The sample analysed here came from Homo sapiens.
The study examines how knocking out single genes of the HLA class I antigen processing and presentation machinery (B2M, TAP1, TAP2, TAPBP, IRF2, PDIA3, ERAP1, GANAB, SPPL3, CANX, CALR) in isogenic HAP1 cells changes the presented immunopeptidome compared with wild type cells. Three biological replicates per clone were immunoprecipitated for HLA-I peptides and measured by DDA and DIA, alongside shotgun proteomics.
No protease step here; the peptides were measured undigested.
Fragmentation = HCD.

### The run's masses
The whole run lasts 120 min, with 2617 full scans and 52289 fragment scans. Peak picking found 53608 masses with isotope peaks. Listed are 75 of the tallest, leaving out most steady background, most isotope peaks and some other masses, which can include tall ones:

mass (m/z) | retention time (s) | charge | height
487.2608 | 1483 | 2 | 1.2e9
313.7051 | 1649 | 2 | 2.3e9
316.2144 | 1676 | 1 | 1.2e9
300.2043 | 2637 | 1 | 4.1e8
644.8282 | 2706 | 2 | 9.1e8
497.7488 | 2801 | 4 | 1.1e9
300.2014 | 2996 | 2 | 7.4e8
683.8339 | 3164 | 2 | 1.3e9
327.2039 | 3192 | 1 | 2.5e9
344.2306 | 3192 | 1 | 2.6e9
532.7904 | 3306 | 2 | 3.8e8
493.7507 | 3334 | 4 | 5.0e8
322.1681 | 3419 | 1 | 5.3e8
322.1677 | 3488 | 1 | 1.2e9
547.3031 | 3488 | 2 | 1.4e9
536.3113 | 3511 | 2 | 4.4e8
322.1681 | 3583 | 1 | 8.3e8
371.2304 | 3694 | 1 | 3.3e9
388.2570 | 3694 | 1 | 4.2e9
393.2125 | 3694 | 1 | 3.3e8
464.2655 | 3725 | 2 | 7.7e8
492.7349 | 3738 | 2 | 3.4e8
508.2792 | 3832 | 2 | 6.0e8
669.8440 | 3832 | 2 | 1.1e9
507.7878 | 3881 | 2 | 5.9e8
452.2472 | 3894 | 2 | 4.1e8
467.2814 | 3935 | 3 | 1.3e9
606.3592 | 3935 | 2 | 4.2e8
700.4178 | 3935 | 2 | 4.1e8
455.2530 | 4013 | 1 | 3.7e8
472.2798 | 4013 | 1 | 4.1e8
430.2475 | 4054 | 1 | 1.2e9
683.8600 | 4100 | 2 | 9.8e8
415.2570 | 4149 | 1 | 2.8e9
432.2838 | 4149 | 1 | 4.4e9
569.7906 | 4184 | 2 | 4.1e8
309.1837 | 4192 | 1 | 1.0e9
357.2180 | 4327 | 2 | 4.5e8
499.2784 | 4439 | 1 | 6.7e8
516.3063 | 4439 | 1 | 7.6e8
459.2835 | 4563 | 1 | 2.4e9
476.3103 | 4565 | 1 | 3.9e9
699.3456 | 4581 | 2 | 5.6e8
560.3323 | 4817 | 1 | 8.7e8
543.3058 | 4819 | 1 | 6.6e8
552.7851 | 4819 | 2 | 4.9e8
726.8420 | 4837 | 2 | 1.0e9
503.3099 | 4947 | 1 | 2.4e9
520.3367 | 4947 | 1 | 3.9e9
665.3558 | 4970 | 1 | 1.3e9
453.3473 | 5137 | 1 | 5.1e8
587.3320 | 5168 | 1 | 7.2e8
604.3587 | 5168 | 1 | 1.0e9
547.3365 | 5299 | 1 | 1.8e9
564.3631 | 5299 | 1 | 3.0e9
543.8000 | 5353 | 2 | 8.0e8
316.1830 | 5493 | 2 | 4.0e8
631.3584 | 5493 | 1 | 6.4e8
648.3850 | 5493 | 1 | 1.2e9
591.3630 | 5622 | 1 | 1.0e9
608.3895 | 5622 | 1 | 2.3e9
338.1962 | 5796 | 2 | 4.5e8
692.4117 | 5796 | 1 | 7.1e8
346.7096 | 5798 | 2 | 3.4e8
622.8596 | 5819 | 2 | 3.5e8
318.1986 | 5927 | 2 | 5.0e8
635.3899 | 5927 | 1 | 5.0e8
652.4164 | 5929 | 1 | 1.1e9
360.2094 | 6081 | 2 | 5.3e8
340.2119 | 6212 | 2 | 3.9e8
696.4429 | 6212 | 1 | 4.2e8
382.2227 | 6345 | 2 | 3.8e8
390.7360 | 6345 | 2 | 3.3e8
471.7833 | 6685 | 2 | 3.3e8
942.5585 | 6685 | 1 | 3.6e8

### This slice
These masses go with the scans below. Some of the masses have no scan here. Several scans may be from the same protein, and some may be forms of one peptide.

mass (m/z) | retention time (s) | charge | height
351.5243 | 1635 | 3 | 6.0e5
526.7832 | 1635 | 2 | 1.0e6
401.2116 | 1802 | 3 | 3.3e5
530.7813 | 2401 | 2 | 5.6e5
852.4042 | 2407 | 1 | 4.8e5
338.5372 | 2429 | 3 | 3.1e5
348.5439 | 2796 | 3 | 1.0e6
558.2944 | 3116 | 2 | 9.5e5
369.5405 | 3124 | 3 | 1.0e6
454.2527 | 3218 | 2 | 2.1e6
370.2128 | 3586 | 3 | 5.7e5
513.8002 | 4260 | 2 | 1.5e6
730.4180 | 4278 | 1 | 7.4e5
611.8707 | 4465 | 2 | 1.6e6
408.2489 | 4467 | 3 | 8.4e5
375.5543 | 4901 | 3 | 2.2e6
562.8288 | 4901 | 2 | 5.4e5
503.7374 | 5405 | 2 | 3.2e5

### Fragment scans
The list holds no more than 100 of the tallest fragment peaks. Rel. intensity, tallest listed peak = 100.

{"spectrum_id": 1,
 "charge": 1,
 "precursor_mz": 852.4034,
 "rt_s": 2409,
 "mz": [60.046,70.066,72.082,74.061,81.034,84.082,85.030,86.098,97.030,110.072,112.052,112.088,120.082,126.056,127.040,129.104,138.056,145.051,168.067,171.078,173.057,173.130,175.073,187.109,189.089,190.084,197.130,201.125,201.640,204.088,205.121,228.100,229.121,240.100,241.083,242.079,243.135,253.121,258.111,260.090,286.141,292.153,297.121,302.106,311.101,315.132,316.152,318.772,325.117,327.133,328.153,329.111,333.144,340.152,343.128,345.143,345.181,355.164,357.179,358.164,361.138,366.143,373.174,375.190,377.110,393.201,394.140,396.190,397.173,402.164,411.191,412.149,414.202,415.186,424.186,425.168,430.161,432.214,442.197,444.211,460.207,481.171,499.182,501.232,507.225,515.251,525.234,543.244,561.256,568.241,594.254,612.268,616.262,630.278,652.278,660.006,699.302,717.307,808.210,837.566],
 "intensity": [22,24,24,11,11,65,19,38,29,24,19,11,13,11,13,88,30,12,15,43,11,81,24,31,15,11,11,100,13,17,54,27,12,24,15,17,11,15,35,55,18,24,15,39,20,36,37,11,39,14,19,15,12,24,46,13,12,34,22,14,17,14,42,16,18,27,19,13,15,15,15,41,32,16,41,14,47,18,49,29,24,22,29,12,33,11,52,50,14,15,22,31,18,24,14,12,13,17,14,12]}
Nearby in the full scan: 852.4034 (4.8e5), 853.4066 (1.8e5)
Fragment assignments:
201.125  b2
173.130  a2
260.090  int. DGS
205.121  y2
543.244  b6-H2O
442.197  b5-H2O
373.174  b4
86.098  immonium L/I
316.152  b3
355.164  b4-H2O
187.109  y2-H2O
393.201  y4
630.278  b7-H2O
72.082  immonium V
460.207  b5
292.153  y3
60.046  a1
286.141  int. LDG
432.214  a5
242.079  int. DGS-H2O
361.138  int. DGST
717.307  b8-H2O
375.190  y4-H2O
561.256  b6
652.278  y7
333.144  int. GSTS
345.181  a4
74.061  immonium T
Proposed peptide: SLDGSTSSV
Confidence: near certain
From: Protein DOP1A (DOP1A, Q5JWR5)

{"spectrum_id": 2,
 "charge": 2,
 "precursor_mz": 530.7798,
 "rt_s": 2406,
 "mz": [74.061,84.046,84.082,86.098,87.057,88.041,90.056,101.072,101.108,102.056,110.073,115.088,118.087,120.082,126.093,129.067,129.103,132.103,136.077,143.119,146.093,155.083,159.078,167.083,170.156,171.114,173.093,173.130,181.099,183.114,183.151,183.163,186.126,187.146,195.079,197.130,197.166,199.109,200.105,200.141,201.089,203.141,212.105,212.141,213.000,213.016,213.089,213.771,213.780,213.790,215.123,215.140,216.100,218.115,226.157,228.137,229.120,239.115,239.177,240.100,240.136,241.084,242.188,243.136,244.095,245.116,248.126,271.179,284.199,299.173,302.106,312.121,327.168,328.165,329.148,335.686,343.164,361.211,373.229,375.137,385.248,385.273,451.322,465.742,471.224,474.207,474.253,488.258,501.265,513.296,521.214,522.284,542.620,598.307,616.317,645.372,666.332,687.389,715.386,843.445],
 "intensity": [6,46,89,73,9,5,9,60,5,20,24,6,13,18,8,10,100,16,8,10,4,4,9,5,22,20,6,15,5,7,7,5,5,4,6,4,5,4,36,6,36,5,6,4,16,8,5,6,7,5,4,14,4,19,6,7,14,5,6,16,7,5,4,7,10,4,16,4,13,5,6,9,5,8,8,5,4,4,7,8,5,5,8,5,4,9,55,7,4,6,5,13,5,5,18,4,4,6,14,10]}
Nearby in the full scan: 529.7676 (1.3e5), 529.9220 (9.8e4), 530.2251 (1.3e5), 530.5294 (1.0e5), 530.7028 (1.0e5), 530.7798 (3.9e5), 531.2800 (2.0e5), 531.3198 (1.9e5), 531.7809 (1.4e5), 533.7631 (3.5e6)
Fragment assignments:
84.082  immonium K-NH3
86.098  immonium L/I
101.072  immonium Q
84.046  immonium Q-NH3
200.105  y2-H2O
201.089  y2-NH3
218.115  y2
616.317  b5
715.386  b6
843.445  b7
90.056  y1
328.165  y3-H2O
329.148  y3-NH3
488.258  b4
373.229  b3
687.389  a6
88.041  immonium D
101.108  a1
598.307  b5-H2O
242.188  b2
Proposed peptide: KIMDQVQQA
Confidence: near certain
From: Adenomatous polyposis coli protein (APC, P25054)

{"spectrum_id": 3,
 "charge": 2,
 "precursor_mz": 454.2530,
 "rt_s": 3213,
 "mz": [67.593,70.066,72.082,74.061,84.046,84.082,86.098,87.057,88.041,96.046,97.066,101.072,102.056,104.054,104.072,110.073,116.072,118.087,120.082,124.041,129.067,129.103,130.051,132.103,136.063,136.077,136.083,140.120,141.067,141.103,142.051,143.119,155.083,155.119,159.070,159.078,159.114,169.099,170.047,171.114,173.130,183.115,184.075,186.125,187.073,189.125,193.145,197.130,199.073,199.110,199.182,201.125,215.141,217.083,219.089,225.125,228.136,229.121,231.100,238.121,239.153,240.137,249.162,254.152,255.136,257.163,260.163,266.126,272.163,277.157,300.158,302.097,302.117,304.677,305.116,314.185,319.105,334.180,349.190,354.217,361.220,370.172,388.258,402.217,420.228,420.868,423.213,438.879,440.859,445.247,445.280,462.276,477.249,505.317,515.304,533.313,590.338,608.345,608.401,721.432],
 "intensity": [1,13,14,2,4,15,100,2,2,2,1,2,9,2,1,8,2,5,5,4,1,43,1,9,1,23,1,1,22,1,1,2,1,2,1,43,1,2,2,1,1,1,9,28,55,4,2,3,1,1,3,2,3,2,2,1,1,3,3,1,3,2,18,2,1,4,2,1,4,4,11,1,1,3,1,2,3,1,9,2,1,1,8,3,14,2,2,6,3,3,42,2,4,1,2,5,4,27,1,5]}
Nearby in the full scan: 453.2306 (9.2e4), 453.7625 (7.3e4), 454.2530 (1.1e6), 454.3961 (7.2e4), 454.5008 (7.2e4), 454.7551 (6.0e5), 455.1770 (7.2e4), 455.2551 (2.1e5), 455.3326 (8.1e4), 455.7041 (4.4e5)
Fragment assignments:
86.098  immonium L/I
187.073  b2
159.078  a2
445.280  y5
186.125  int. GK
608.345  y6
136.077  immonium Y
249.162  int. LY-CO
84.082  immonium K-NH3
420.228  int. YGKA
300.158  b3
349.190  int. YGK
132.103  y1
102.056  immonium E
388.258  y4
721.432  y7
277.157  int. LY
257.163  int. GKA
84.046  immonium E-H2O
272.163  a3
189.125  y2
304.677  y6++
445.247  precursor-H2O++
260.163  y3
462.276  int. LYGK
101.072  int. AG-CO
314.185  int. GKAG
361.220  y7++
171.114  y2-H2O
129.067  int. AG
334.180  int. LYG
Proposed peptide: GELYGKAGL
Confidence: near certain
From: Phosphorylase b kinase regulatory subunit alpha, liver isoform (PHKA2, P46019)

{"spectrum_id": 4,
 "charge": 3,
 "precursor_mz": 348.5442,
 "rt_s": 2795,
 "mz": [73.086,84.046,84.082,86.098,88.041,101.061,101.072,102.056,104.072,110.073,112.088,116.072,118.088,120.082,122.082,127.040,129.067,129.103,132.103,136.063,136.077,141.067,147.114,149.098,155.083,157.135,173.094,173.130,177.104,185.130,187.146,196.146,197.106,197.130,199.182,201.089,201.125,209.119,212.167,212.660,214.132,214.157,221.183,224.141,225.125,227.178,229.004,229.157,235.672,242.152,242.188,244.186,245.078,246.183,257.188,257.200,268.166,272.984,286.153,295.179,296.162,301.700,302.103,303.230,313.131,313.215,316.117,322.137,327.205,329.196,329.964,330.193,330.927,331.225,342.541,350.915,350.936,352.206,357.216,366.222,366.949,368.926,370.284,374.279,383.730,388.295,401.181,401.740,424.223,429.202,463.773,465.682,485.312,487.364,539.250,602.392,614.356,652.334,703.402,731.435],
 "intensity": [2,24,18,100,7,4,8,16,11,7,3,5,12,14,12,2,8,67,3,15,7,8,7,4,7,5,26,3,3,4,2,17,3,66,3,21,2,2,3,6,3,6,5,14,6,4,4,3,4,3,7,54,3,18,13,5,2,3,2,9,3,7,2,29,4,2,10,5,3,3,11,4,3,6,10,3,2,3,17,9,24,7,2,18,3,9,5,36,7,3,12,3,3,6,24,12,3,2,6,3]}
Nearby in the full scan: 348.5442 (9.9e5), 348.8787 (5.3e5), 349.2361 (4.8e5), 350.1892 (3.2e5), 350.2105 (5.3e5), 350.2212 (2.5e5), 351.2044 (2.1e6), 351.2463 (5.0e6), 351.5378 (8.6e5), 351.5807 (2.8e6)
Fragment assignments:
86.098  immonium L/I
244.186  y4++
401.740  y7++
539.250  b5-H2O
84.046  immonium E-H2O
374.279  y3
246.183  y2
84.082  immonium K-NH3
357.216  y6-H2O++
102.056  immonium E
224.141  b2-H2O
118.088  y1
463.773  b8++
602.392  y5
316.117  int. AED
342.541  precursor-H2O+++
295.179  b3-H2O
366.222  y6++
101.072  a1
424.223  b4-H2O
301.700  y5++
88.041  immonium D
225.125  b2-NH3
214.157  a2
487.364  y4
235.672  y4-NH3++
229.157  y2-NH3
296.162  b3-NH3
731.435  y6
242.152  b2
429.202  int. LAED
485.312  int. DLKK
268.166  y7+++
370.284  int. LKK
652.334  b6-H2O
Proposed peptide: QLAEDLKKV
Confidence: near certain
From: Dynamin-like GTPase OPA1, mitochondrial (OPA1, O60313)

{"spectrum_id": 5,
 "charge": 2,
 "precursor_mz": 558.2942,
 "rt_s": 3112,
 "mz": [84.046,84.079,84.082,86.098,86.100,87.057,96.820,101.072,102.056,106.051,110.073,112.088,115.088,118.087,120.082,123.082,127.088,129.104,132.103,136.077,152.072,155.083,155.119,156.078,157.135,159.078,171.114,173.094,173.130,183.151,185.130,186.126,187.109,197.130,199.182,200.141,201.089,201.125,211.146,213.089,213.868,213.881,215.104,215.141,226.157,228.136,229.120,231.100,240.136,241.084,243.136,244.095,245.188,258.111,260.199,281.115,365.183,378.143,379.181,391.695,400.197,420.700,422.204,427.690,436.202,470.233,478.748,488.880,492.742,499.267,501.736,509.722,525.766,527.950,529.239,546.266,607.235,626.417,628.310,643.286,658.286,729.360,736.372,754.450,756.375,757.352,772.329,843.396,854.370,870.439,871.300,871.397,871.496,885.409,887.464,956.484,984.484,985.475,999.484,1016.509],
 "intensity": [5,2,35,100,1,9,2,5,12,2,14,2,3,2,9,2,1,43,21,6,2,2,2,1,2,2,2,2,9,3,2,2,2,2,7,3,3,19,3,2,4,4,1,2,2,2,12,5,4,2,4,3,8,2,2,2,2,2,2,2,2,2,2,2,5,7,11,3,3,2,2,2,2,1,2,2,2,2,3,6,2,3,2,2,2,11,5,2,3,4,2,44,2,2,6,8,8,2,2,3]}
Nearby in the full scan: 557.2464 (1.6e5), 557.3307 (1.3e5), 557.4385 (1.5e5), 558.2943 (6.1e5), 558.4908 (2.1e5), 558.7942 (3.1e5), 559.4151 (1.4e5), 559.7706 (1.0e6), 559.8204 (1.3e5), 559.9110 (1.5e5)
Fragment assignments:
86.098  immonium L/I
871.397  b7
132.103  y1
201.125  a2
102.056  immonium E
229.120  b2
757.352  b6
87.057  immonium N
984.484  b8
956.484  a8
245.188  y2
887.464  y7
436.202  b7++
84.046  immonium E-H2O
870.439  y7-NH3
200.141  int. NL-CO
628.310  b5
729.360  a6
244.095  int. EN
854.370  b7-NH3
492.742  b8++
1016.509  y8
379.181  b6++
228.136  int. NL
843.396  a7
529.239  int. ENRE
999.484  y8-NH3
400.197  int. ENR
985.475  b8 isotope
499.267  b4
427.690  b7-NH3++
112.088  immonium R-NH3
Proposed peptide: VENREENLL
Confidence: near certain
From: Ubiquitin-like domain-containing CTD phosphatase 1 (UBLCP1, Q8WVY7)

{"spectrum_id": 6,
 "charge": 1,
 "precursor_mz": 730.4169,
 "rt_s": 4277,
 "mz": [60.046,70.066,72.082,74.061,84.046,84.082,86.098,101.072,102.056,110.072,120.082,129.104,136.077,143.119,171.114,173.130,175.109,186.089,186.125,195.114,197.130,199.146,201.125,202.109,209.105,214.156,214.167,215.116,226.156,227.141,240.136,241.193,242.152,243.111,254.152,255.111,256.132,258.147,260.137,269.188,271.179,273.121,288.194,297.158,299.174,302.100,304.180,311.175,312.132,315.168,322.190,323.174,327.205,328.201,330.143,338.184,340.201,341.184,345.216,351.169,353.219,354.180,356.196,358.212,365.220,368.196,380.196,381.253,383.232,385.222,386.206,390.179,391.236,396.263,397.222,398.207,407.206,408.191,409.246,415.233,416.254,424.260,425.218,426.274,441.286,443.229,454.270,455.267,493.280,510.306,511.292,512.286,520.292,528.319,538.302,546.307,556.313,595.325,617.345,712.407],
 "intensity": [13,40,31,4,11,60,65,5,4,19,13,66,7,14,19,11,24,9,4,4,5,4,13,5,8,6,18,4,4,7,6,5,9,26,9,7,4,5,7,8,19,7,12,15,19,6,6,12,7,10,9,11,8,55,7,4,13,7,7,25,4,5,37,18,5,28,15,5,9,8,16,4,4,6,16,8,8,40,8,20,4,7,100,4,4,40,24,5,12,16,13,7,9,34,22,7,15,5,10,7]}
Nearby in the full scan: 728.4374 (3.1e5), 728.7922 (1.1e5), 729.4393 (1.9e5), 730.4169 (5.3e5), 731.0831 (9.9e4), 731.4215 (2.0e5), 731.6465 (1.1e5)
Fragment assignments:
425.218  b6-H2O
86.098  immonium L/I
443.229  b6
528.319  a7
72.082  immonium V
368.196  b5-H2O
243.111  int. GGAG
175.109  y2
538.302  b7-H2O
415.233  a6
299.174  int. LGGA
358.212  a5
386.206  b5
556.313  b7
297.158  b4-H2O
60.046  a1
201.125  b2
288.194  y3
173.130  a2
315.168  b4
186.089  int. GGA
242.152  int. AGI
327.205  y4-H2O
712.407  precursor-H2O
345.216  y4
258.147  b3
595.325  b8-H2O
416.254  y5
Proposed peptide: SLGGAGIGV
Confidence: near certain
From: Mastermind-like protein 3 (MAML3, Q96JK9)

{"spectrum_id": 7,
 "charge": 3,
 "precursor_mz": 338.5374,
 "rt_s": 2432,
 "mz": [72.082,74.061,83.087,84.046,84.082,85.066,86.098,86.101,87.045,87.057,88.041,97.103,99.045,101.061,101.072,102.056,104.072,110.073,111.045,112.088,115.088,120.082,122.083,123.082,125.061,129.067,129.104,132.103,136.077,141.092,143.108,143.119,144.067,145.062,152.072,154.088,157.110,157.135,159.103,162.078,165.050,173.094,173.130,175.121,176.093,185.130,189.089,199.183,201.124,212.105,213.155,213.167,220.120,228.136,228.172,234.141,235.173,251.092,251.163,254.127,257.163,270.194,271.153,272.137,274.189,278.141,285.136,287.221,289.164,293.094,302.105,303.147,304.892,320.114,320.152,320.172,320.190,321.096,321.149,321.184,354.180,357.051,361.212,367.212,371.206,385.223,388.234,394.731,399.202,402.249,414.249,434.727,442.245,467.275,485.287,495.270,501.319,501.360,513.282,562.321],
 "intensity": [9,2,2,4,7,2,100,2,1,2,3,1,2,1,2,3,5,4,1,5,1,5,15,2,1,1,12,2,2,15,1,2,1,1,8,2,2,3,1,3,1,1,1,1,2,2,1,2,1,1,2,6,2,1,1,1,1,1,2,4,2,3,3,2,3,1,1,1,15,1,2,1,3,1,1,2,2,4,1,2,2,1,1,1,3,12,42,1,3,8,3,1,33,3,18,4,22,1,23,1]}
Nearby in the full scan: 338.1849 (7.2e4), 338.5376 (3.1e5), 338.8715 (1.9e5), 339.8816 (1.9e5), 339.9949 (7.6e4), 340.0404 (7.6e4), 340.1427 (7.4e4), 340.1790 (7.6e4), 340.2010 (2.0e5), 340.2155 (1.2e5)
Fragment assignments:
86.098  immonium L/I
388.234  y3
442.245  b4
513.282  b5
501.319  y4
485.287  a5
385.223  b3
72.082  immonium V
112.088  immonium R-NH3
495.270  b5-H2O
271.153  int. NR
157.135  int. AI-CO
270.194  b2
371.206  y3-NH3
88.041  immonium D
274.189  y2
414.249  a4
185.130  int. AI
101.072  int. GA-CO
251.163  y4++
87.057  immonium N
257.163  y2-NH3
129.067  int. GA
228.136  int. IN
367.212  b3-H2O
Proposed peptide: RLDGAINRV
Confidence: toss-up
Runners-up: RLDGALNRV (toss-up)
From: Phosphorylase b kinase regulatory subunit alpha, liver isoform (PHKA2, P46019) (or a close relative)

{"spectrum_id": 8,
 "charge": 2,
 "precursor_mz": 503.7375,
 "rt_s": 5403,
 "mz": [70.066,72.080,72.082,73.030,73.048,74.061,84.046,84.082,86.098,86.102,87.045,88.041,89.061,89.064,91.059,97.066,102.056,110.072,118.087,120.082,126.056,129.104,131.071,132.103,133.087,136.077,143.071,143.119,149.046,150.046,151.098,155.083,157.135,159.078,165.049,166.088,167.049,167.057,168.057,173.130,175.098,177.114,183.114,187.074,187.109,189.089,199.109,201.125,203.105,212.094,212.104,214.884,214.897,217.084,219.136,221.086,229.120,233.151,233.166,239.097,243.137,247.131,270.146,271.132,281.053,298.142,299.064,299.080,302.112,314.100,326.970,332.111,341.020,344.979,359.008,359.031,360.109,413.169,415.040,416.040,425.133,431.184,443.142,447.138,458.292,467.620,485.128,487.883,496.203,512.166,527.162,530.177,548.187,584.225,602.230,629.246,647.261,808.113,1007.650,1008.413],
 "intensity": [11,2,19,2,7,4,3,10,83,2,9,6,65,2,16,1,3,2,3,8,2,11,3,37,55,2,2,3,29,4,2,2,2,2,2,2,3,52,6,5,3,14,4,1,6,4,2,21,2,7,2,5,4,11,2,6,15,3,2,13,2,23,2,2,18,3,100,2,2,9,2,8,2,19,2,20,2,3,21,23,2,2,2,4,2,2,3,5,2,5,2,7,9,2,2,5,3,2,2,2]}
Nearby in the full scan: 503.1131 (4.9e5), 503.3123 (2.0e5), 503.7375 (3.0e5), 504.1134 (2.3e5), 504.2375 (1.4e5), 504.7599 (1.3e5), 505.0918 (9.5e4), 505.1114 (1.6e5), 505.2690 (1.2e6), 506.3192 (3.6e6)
Fragment assignments:
86.098  immonium L/I
132.103  y1
247.131  y2
229.120  y2-H2O
217.084  b2
548.187  b5
314.100  b3-H2O
332.111  b3
530.177  b5-H2O
88.041  immonium D
629.246  b6-H2O
189.089  a2
447.138  b4
74.061  immonium T
84.046  immonium E-H2O
102.056  immonium E
647.261  b6
431.184  int. DDTV
360.109  int. EDD
72.080  immonium V
Proposed peptide: SEDDTVLDL
Confidence: near certain
From: Ubiquitin-like domain-containing CTD phosphatase 1 (UBLCP1, Q8WVY7)

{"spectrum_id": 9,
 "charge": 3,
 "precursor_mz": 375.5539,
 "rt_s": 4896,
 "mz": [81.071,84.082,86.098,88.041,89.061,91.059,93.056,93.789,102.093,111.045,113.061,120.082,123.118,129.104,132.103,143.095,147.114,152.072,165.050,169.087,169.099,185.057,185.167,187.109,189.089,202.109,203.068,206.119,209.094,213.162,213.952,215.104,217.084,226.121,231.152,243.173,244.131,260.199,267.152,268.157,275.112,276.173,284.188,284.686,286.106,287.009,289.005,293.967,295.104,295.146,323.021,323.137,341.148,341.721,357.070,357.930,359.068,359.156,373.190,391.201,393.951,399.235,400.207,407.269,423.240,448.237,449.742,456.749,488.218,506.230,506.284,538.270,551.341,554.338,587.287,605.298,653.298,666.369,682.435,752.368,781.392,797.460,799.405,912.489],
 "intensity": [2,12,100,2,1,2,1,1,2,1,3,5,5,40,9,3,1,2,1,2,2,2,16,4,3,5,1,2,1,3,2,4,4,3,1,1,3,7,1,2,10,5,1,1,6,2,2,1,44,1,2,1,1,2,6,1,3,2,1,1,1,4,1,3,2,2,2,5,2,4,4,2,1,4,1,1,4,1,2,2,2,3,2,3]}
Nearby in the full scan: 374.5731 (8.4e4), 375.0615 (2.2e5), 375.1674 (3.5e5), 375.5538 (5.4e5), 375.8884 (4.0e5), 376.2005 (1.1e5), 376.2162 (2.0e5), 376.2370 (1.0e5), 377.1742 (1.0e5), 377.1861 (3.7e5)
Fragment assignments:
86.098  immonium L/I
185.167  a2
84.082  immonium K-NH3
132.103  y1
260.199  y2
120.082  immonium F
456.749  y7++
276.173  int. KF
506.230  int. DDKF
187.109  int. VD-CO
215.104  int. VD
399.235  y6++
554.338  y4
506.284  y8++
912.489  y7
407.269  y3
244.131  int. DK
797.460  y6
213.162  b2
359.156  int. DDK
341.721  y5++
538.270  int. DKFF
88.041  immonium D
423.240  int. KFF
448.237  y7-NH3++
682.435  y5
267.152  int. FF-CO
391.201  int. DKF
243.173  y2-NH3
551.341  int. KFFK
295.146  int. FF
Proposed peptide: IVDDKFFKL
Confidence: near certain
From: U3 small nucleolar ribonucleoprotein protein MPP10 (MPHOSPH10, O00566)

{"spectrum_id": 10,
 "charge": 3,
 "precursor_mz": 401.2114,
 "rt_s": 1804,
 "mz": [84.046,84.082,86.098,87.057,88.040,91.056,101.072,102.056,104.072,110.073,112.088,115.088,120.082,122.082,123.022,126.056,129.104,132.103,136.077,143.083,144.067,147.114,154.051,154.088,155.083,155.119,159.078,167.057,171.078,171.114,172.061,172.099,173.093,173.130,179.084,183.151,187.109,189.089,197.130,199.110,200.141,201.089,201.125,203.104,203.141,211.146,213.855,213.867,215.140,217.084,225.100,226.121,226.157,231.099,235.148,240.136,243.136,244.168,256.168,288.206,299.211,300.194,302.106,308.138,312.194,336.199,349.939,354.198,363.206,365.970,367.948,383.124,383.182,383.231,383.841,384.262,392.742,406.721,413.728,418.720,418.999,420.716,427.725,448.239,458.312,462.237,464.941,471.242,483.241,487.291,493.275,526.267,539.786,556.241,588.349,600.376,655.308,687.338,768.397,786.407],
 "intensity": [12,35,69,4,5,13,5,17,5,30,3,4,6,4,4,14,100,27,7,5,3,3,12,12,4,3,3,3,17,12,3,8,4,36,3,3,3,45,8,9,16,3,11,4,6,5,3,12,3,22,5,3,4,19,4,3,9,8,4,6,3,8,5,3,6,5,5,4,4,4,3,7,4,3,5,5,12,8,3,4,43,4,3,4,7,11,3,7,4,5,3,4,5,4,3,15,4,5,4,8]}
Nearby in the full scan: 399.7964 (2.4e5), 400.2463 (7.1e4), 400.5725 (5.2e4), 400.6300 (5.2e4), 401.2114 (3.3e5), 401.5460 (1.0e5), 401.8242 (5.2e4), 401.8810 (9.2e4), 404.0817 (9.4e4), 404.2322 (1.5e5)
Fragment assignments:
86.098  immonium L/I
189.089  a2
84.082  immonium K-NH3
110.073  immonium H
132.103  y1
217.084  b2
102.056  immonium E
84.046  immonium E-H2O
462.237  b9-H2O++
243.136  y2-H2O
786.407  y7
471.242  b9++
687.338  y6
768.397  y7-H2O
420.716  b8++
493.275  y9++
299.211  int. AKV
Proposed peptide: SEAKVTSHTEL
Confidence: near certain
From: Adenomatous polyposis coli protein (APC, P25054)

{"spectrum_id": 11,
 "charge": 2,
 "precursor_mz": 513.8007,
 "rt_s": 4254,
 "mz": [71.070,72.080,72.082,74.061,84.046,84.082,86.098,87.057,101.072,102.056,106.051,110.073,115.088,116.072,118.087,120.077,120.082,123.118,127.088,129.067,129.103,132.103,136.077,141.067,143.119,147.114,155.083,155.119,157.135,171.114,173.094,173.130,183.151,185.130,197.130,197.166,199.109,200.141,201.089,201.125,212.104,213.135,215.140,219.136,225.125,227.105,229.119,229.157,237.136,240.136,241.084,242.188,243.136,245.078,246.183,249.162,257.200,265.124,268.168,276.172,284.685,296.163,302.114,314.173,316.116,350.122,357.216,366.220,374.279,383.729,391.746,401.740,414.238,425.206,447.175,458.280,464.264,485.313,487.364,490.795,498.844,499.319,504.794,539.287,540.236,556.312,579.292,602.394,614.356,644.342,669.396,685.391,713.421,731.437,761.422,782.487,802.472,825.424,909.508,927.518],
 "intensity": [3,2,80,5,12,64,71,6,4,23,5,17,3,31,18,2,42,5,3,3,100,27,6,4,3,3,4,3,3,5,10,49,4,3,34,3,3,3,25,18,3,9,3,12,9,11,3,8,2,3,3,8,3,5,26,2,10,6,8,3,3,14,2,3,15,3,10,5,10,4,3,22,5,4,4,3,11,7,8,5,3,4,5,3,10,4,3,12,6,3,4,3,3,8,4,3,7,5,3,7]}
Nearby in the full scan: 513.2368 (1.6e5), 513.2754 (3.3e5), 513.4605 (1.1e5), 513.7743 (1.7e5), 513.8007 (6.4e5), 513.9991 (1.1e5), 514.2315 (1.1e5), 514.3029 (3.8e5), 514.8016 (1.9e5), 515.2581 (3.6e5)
Relative to scan 4, the neutral mass is about 17.02 Da lighter. Recurring here: scan 4's y1, y2, y3, y4, y5, y6, y6++ and y7++. Shifted by that mass: that scan's b2 to 225.125.
Fragment assignments:
86.098  immonium L/I
84.082  immonium K-NH3
197.130  a2
246.183  y2
102.056  immonium E
401.740  y7++
118.087  y1
316.116  int. AED
296.163  b3
84.046  a1
602.394  y5
357.216  y6-H2O++
374.279  y3
540.236  b5
225.125  b2
487.364  y4
731.437  y6
268.168  a3
229.157  y2-NH3
802.472  y7
485.313  int. DLKK
504.794  precursor-H2O++
366.220  y6++
101.072  immonium Q
425.206  b4
314.173  int. LAE
713.421  y6-H2O
458.280  y8++
909.508  b8
72.080  immonium V
Proposed peptide: [Gln->pyro-Glu]-QLAEDLKKV
Confidence: near certain
From: Dynamin-like GTPase OPA1, mitochondrial (OPA1, O60313)

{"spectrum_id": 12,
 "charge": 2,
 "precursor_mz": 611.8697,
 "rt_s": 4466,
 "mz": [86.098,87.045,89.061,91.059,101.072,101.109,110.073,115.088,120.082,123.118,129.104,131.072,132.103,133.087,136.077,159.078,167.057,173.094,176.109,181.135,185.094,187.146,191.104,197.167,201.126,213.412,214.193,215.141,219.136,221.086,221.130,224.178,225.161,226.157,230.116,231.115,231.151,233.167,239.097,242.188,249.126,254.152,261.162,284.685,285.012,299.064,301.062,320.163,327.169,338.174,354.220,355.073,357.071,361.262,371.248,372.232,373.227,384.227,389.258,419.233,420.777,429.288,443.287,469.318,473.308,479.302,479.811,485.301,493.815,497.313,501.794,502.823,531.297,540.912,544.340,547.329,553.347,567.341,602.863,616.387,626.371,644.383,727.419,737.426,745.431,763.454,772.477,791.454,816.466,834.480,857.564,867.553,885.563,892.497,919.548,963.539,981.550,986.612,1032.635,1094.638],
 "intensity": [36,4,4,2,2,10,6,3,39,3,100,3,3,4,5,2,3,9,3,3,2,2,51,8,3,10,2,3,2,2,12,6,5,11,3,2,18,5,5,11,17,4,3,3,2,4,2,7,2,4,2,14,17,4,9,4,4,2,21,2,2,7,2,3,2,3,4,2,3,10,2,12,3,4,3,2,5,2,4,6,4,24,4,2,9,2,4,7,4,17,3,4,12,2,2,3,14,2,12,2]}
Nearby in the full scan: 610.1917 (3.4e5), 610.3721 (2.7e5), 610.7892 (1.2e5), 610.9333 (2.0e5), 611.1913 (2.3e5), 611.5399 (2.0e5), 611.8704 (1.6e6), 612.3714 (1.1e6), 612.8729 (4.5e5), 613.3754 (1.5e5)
Fragment assignments:
191.104  y2
120.082  immonium F
86.098  immonium L/I
644.383  int. PKGTIF
389.258  b3
249.126  int. FT
834.480  y8
981.550  y9
885.563  b8
221.130  int. FT-CO
1032.635  b9
242.188  b2
226.157  int. PK
497.313  int. PKGTI
101.109  a1
173.094  y2-H2O
371.248  b3-H2O
320.163  y3-H2O
224.178  b2-H2O
225.161  b2-NH3
233.167  int. LF-CO
602.863  precursor-H2O++
772.477  b7
867.553  b8-H2O
816.466  y8-H2O
361.262  a3
373.227  int. FPK
372.232  b3-NH3
338.174  y3
261.162  int. LF
215.141  int. TI
963.539  y9-H2O
857.564  a8
214.193  a2
1094.638  y10
419.233  int. GTIF
737.426  y7
231.115  int. FT-H2O
384.227  int. PKGT
443.287  b8++
187.146  int. TI-CO
567.341  b10++
159.078  int. GT
Proposed peptide: KLFPKGTIFTA
Confidence: near certain
From: Mitotic checkpoint serine/threonine-protein kinase BUB1 (BUB1, O43683)

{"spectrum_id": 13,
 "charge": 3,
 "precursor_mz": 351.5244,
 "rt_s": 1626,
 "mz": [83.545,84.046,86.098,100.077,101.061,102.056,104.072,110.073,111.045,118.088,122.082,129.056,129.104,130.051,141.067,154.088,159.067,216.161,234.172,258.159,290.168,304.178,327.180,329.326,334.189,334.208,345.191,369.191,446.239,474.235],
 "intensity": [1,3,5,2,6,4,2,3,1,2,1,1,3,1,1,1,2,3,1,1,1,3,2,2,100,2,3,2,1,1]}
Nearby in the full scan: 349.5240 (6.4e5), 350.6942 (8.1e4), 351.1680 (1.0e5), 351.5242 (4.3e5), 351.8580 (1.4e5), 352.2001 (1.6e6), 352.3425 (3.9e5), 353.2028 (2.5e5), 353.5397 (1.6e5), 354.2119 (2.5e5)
Fragment assignments:
86.098  immonium L/I
102.056  immonium E
110.073  immonium H
345.191  b3
84.046  immonium E-H2O
100.077  y1-H2O
327.180  b3-H2O
369.191  y3
118.088  y1
474.235  b4
446.239  a4
290.168  y5++
258.159  b2
Proposed peptide: RTSEPLHNV
Confidence: very likely
From: Mitotic checkpoint serine/threonine-protein kinase BUB1 (BUB1, O43683)

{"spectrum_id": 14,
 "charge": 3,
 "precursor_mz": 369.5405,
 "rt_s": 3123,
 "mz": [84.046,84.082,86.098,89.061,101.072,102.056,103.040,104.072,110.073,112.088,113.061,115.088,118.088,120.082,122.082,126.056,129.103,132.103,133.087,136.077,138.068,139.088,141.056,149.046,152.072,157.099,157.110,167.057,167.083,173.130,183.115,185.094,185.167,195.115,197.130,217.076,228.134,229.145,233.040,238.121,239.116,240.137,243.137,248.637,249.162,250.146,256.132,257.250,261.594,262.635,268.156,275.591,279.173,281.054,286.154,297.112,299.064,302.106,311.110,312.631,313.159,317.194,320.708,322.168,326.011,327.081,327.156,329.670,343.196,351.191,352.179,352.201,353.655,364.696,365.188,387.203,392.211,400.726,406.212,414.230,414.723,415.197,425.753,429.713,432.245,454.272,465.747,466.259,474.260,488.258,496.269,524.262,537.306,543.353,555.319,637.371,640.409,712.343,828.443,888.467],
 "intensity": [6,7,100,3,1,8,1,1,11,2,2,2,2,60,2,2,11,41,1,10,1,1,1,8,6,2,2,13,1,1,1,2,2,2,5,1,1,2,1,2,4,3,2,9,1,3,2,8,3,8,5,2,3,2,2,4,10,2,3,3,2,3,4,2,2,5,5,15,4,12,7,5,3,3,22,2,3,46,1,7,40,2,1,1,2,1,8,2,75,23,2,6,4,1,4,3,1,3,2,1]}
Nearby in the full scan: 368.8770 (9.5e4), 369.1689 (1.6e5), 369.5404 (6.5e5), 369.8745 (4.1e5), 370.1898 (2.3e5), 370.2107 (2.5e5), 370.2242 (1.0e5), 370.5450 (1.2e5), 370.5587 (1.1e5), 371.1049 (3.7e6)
Fragment assignments: no ion series assigned
Proposed peptide: no peptide assigned

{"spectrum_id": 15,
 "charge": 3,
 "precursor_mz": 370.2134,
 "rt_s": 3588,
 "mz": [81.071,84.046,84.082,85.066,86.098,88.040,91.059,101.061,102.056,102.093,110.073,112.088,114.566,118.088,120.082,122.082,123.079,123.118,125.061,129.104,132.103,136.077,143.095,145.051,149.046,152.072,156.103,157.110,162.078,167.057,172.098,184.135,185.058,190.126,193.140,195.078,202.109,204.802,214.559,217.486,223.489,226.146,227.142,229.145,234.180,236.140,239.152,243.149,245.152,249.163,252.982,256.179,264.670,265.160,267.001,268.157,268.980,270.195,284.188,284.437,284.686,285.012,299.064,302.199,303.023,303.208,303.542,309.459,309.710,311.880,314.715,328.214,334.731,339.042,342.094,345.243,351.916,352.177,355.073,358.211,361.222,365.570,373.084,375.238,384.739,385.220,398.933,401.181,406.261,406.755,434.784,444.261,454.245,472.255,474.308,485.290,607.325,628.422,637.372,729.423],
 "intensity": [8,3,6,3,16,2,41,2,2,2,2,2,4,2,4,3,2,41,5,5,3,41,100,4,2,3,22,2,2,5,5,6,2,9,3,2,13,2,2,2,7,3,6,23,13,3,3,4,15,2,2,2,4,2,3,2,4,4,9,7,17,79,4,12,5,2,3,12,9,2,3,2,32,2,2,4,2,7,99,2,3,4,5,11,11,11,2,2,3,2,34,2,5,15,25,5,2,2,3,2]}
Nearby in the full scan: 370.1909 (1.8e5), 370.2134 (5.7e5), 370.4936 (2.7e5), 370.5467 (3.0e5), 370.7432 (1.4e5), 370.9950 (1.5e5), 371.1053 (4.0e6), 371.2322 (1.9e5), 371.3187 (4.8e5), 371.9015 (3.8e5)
Fragment assignments:
136.077  immonium Y
474.308  y4
229.145  y4-NH3++
86.098  immonium L/I
472.255  b4
375.238  y3
385.220  b3
454.245  b4-H2O
270.195  b2
637.372  y5
132.103  y1
88.040  immonium D
444.261  a4
112.088  immonium R-NH3
358.211  y3-NH3
Proposed peptide: RLDSYVRSL
Confidence: near certain
From: Trafficking protein particle complex subunit 1 (TRAPPC1, Q9Y5R8)

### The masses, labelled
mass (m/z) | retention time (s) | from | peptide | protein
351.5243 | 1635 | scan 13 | RTSEPLHNV | BUB1
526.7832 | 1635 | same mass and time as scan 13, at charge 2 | RTSEPLHNV | BUB1
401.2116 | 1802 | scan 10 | SEAKVTSHTEL | APC
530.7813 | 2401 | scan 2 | KIMDQVQQA | APC
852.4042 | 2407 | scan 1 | SLDGSTSSV | DOP1A
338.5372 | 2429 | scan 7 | RLDGAINRV (I or L uncertain) | PHKA2 (or a close relative)
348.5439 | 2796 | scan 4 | QLAEDLKKV | OPA1
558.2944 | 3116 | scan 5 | VENREENLL | UBLCP1
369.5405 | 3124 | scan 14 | unassigned | -
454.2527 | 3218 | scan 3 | GELYGKAGL | PHKA2
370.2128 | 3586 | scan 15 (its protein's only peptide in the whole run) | RLDSYVRSL | TRAPPC1 (rests on one peptide)
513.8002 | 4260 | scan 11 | [Gln->pyro-Glu]-QLAEDLKKV | OPA1
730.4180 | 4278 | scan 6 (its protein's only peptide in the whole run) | SLGGAGIGV | MAML3 (rests on one peptide)
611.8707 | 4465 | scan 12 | KLFPKGTIFTA | BUB1
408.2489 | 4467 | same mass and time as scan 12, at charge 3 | KLFPKGTIFTA | BUB1
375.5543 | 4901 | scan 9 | IVDDKFFKL | MPHOSPH10
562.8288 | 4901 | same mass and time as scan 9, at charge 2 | IVDDKFFKL | MPHOSPH10
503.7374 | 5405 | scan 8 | SEDDTVLDL | UBLCP1

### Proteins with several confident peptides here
- Scans 2 and 10: 2 peptides of Adenomatous polyposis coli protein (APC, P25054). These scans cover residues 1745-1753 and 1890-1900 of its 2843 residues.
- Scans 3 and 7: 2 peptides of Phosphorylase b kinase regulatory subunit alpha, liver isoform (PHKA2, P46019). These scans cover residues 808-816 and 1072-1080 of its 1235 residues. 1 of the peptides could also come from a close relative.
- Scans 5 and 8: 2 peptides of Ubiquitin-like domain-containing CTD phosphatase 1 (UBLCP1, Q8WVY7). These scans cover residues 20-28 and 108-116 of its 318 residues.
- Scans 12 and 13: 2 peptides of Mitotic checkpoint serine/threonine-protein kinase BUB1 (BUB1, O43683). These scans cover residues 157-165 and 954-964 of its 1085 residues.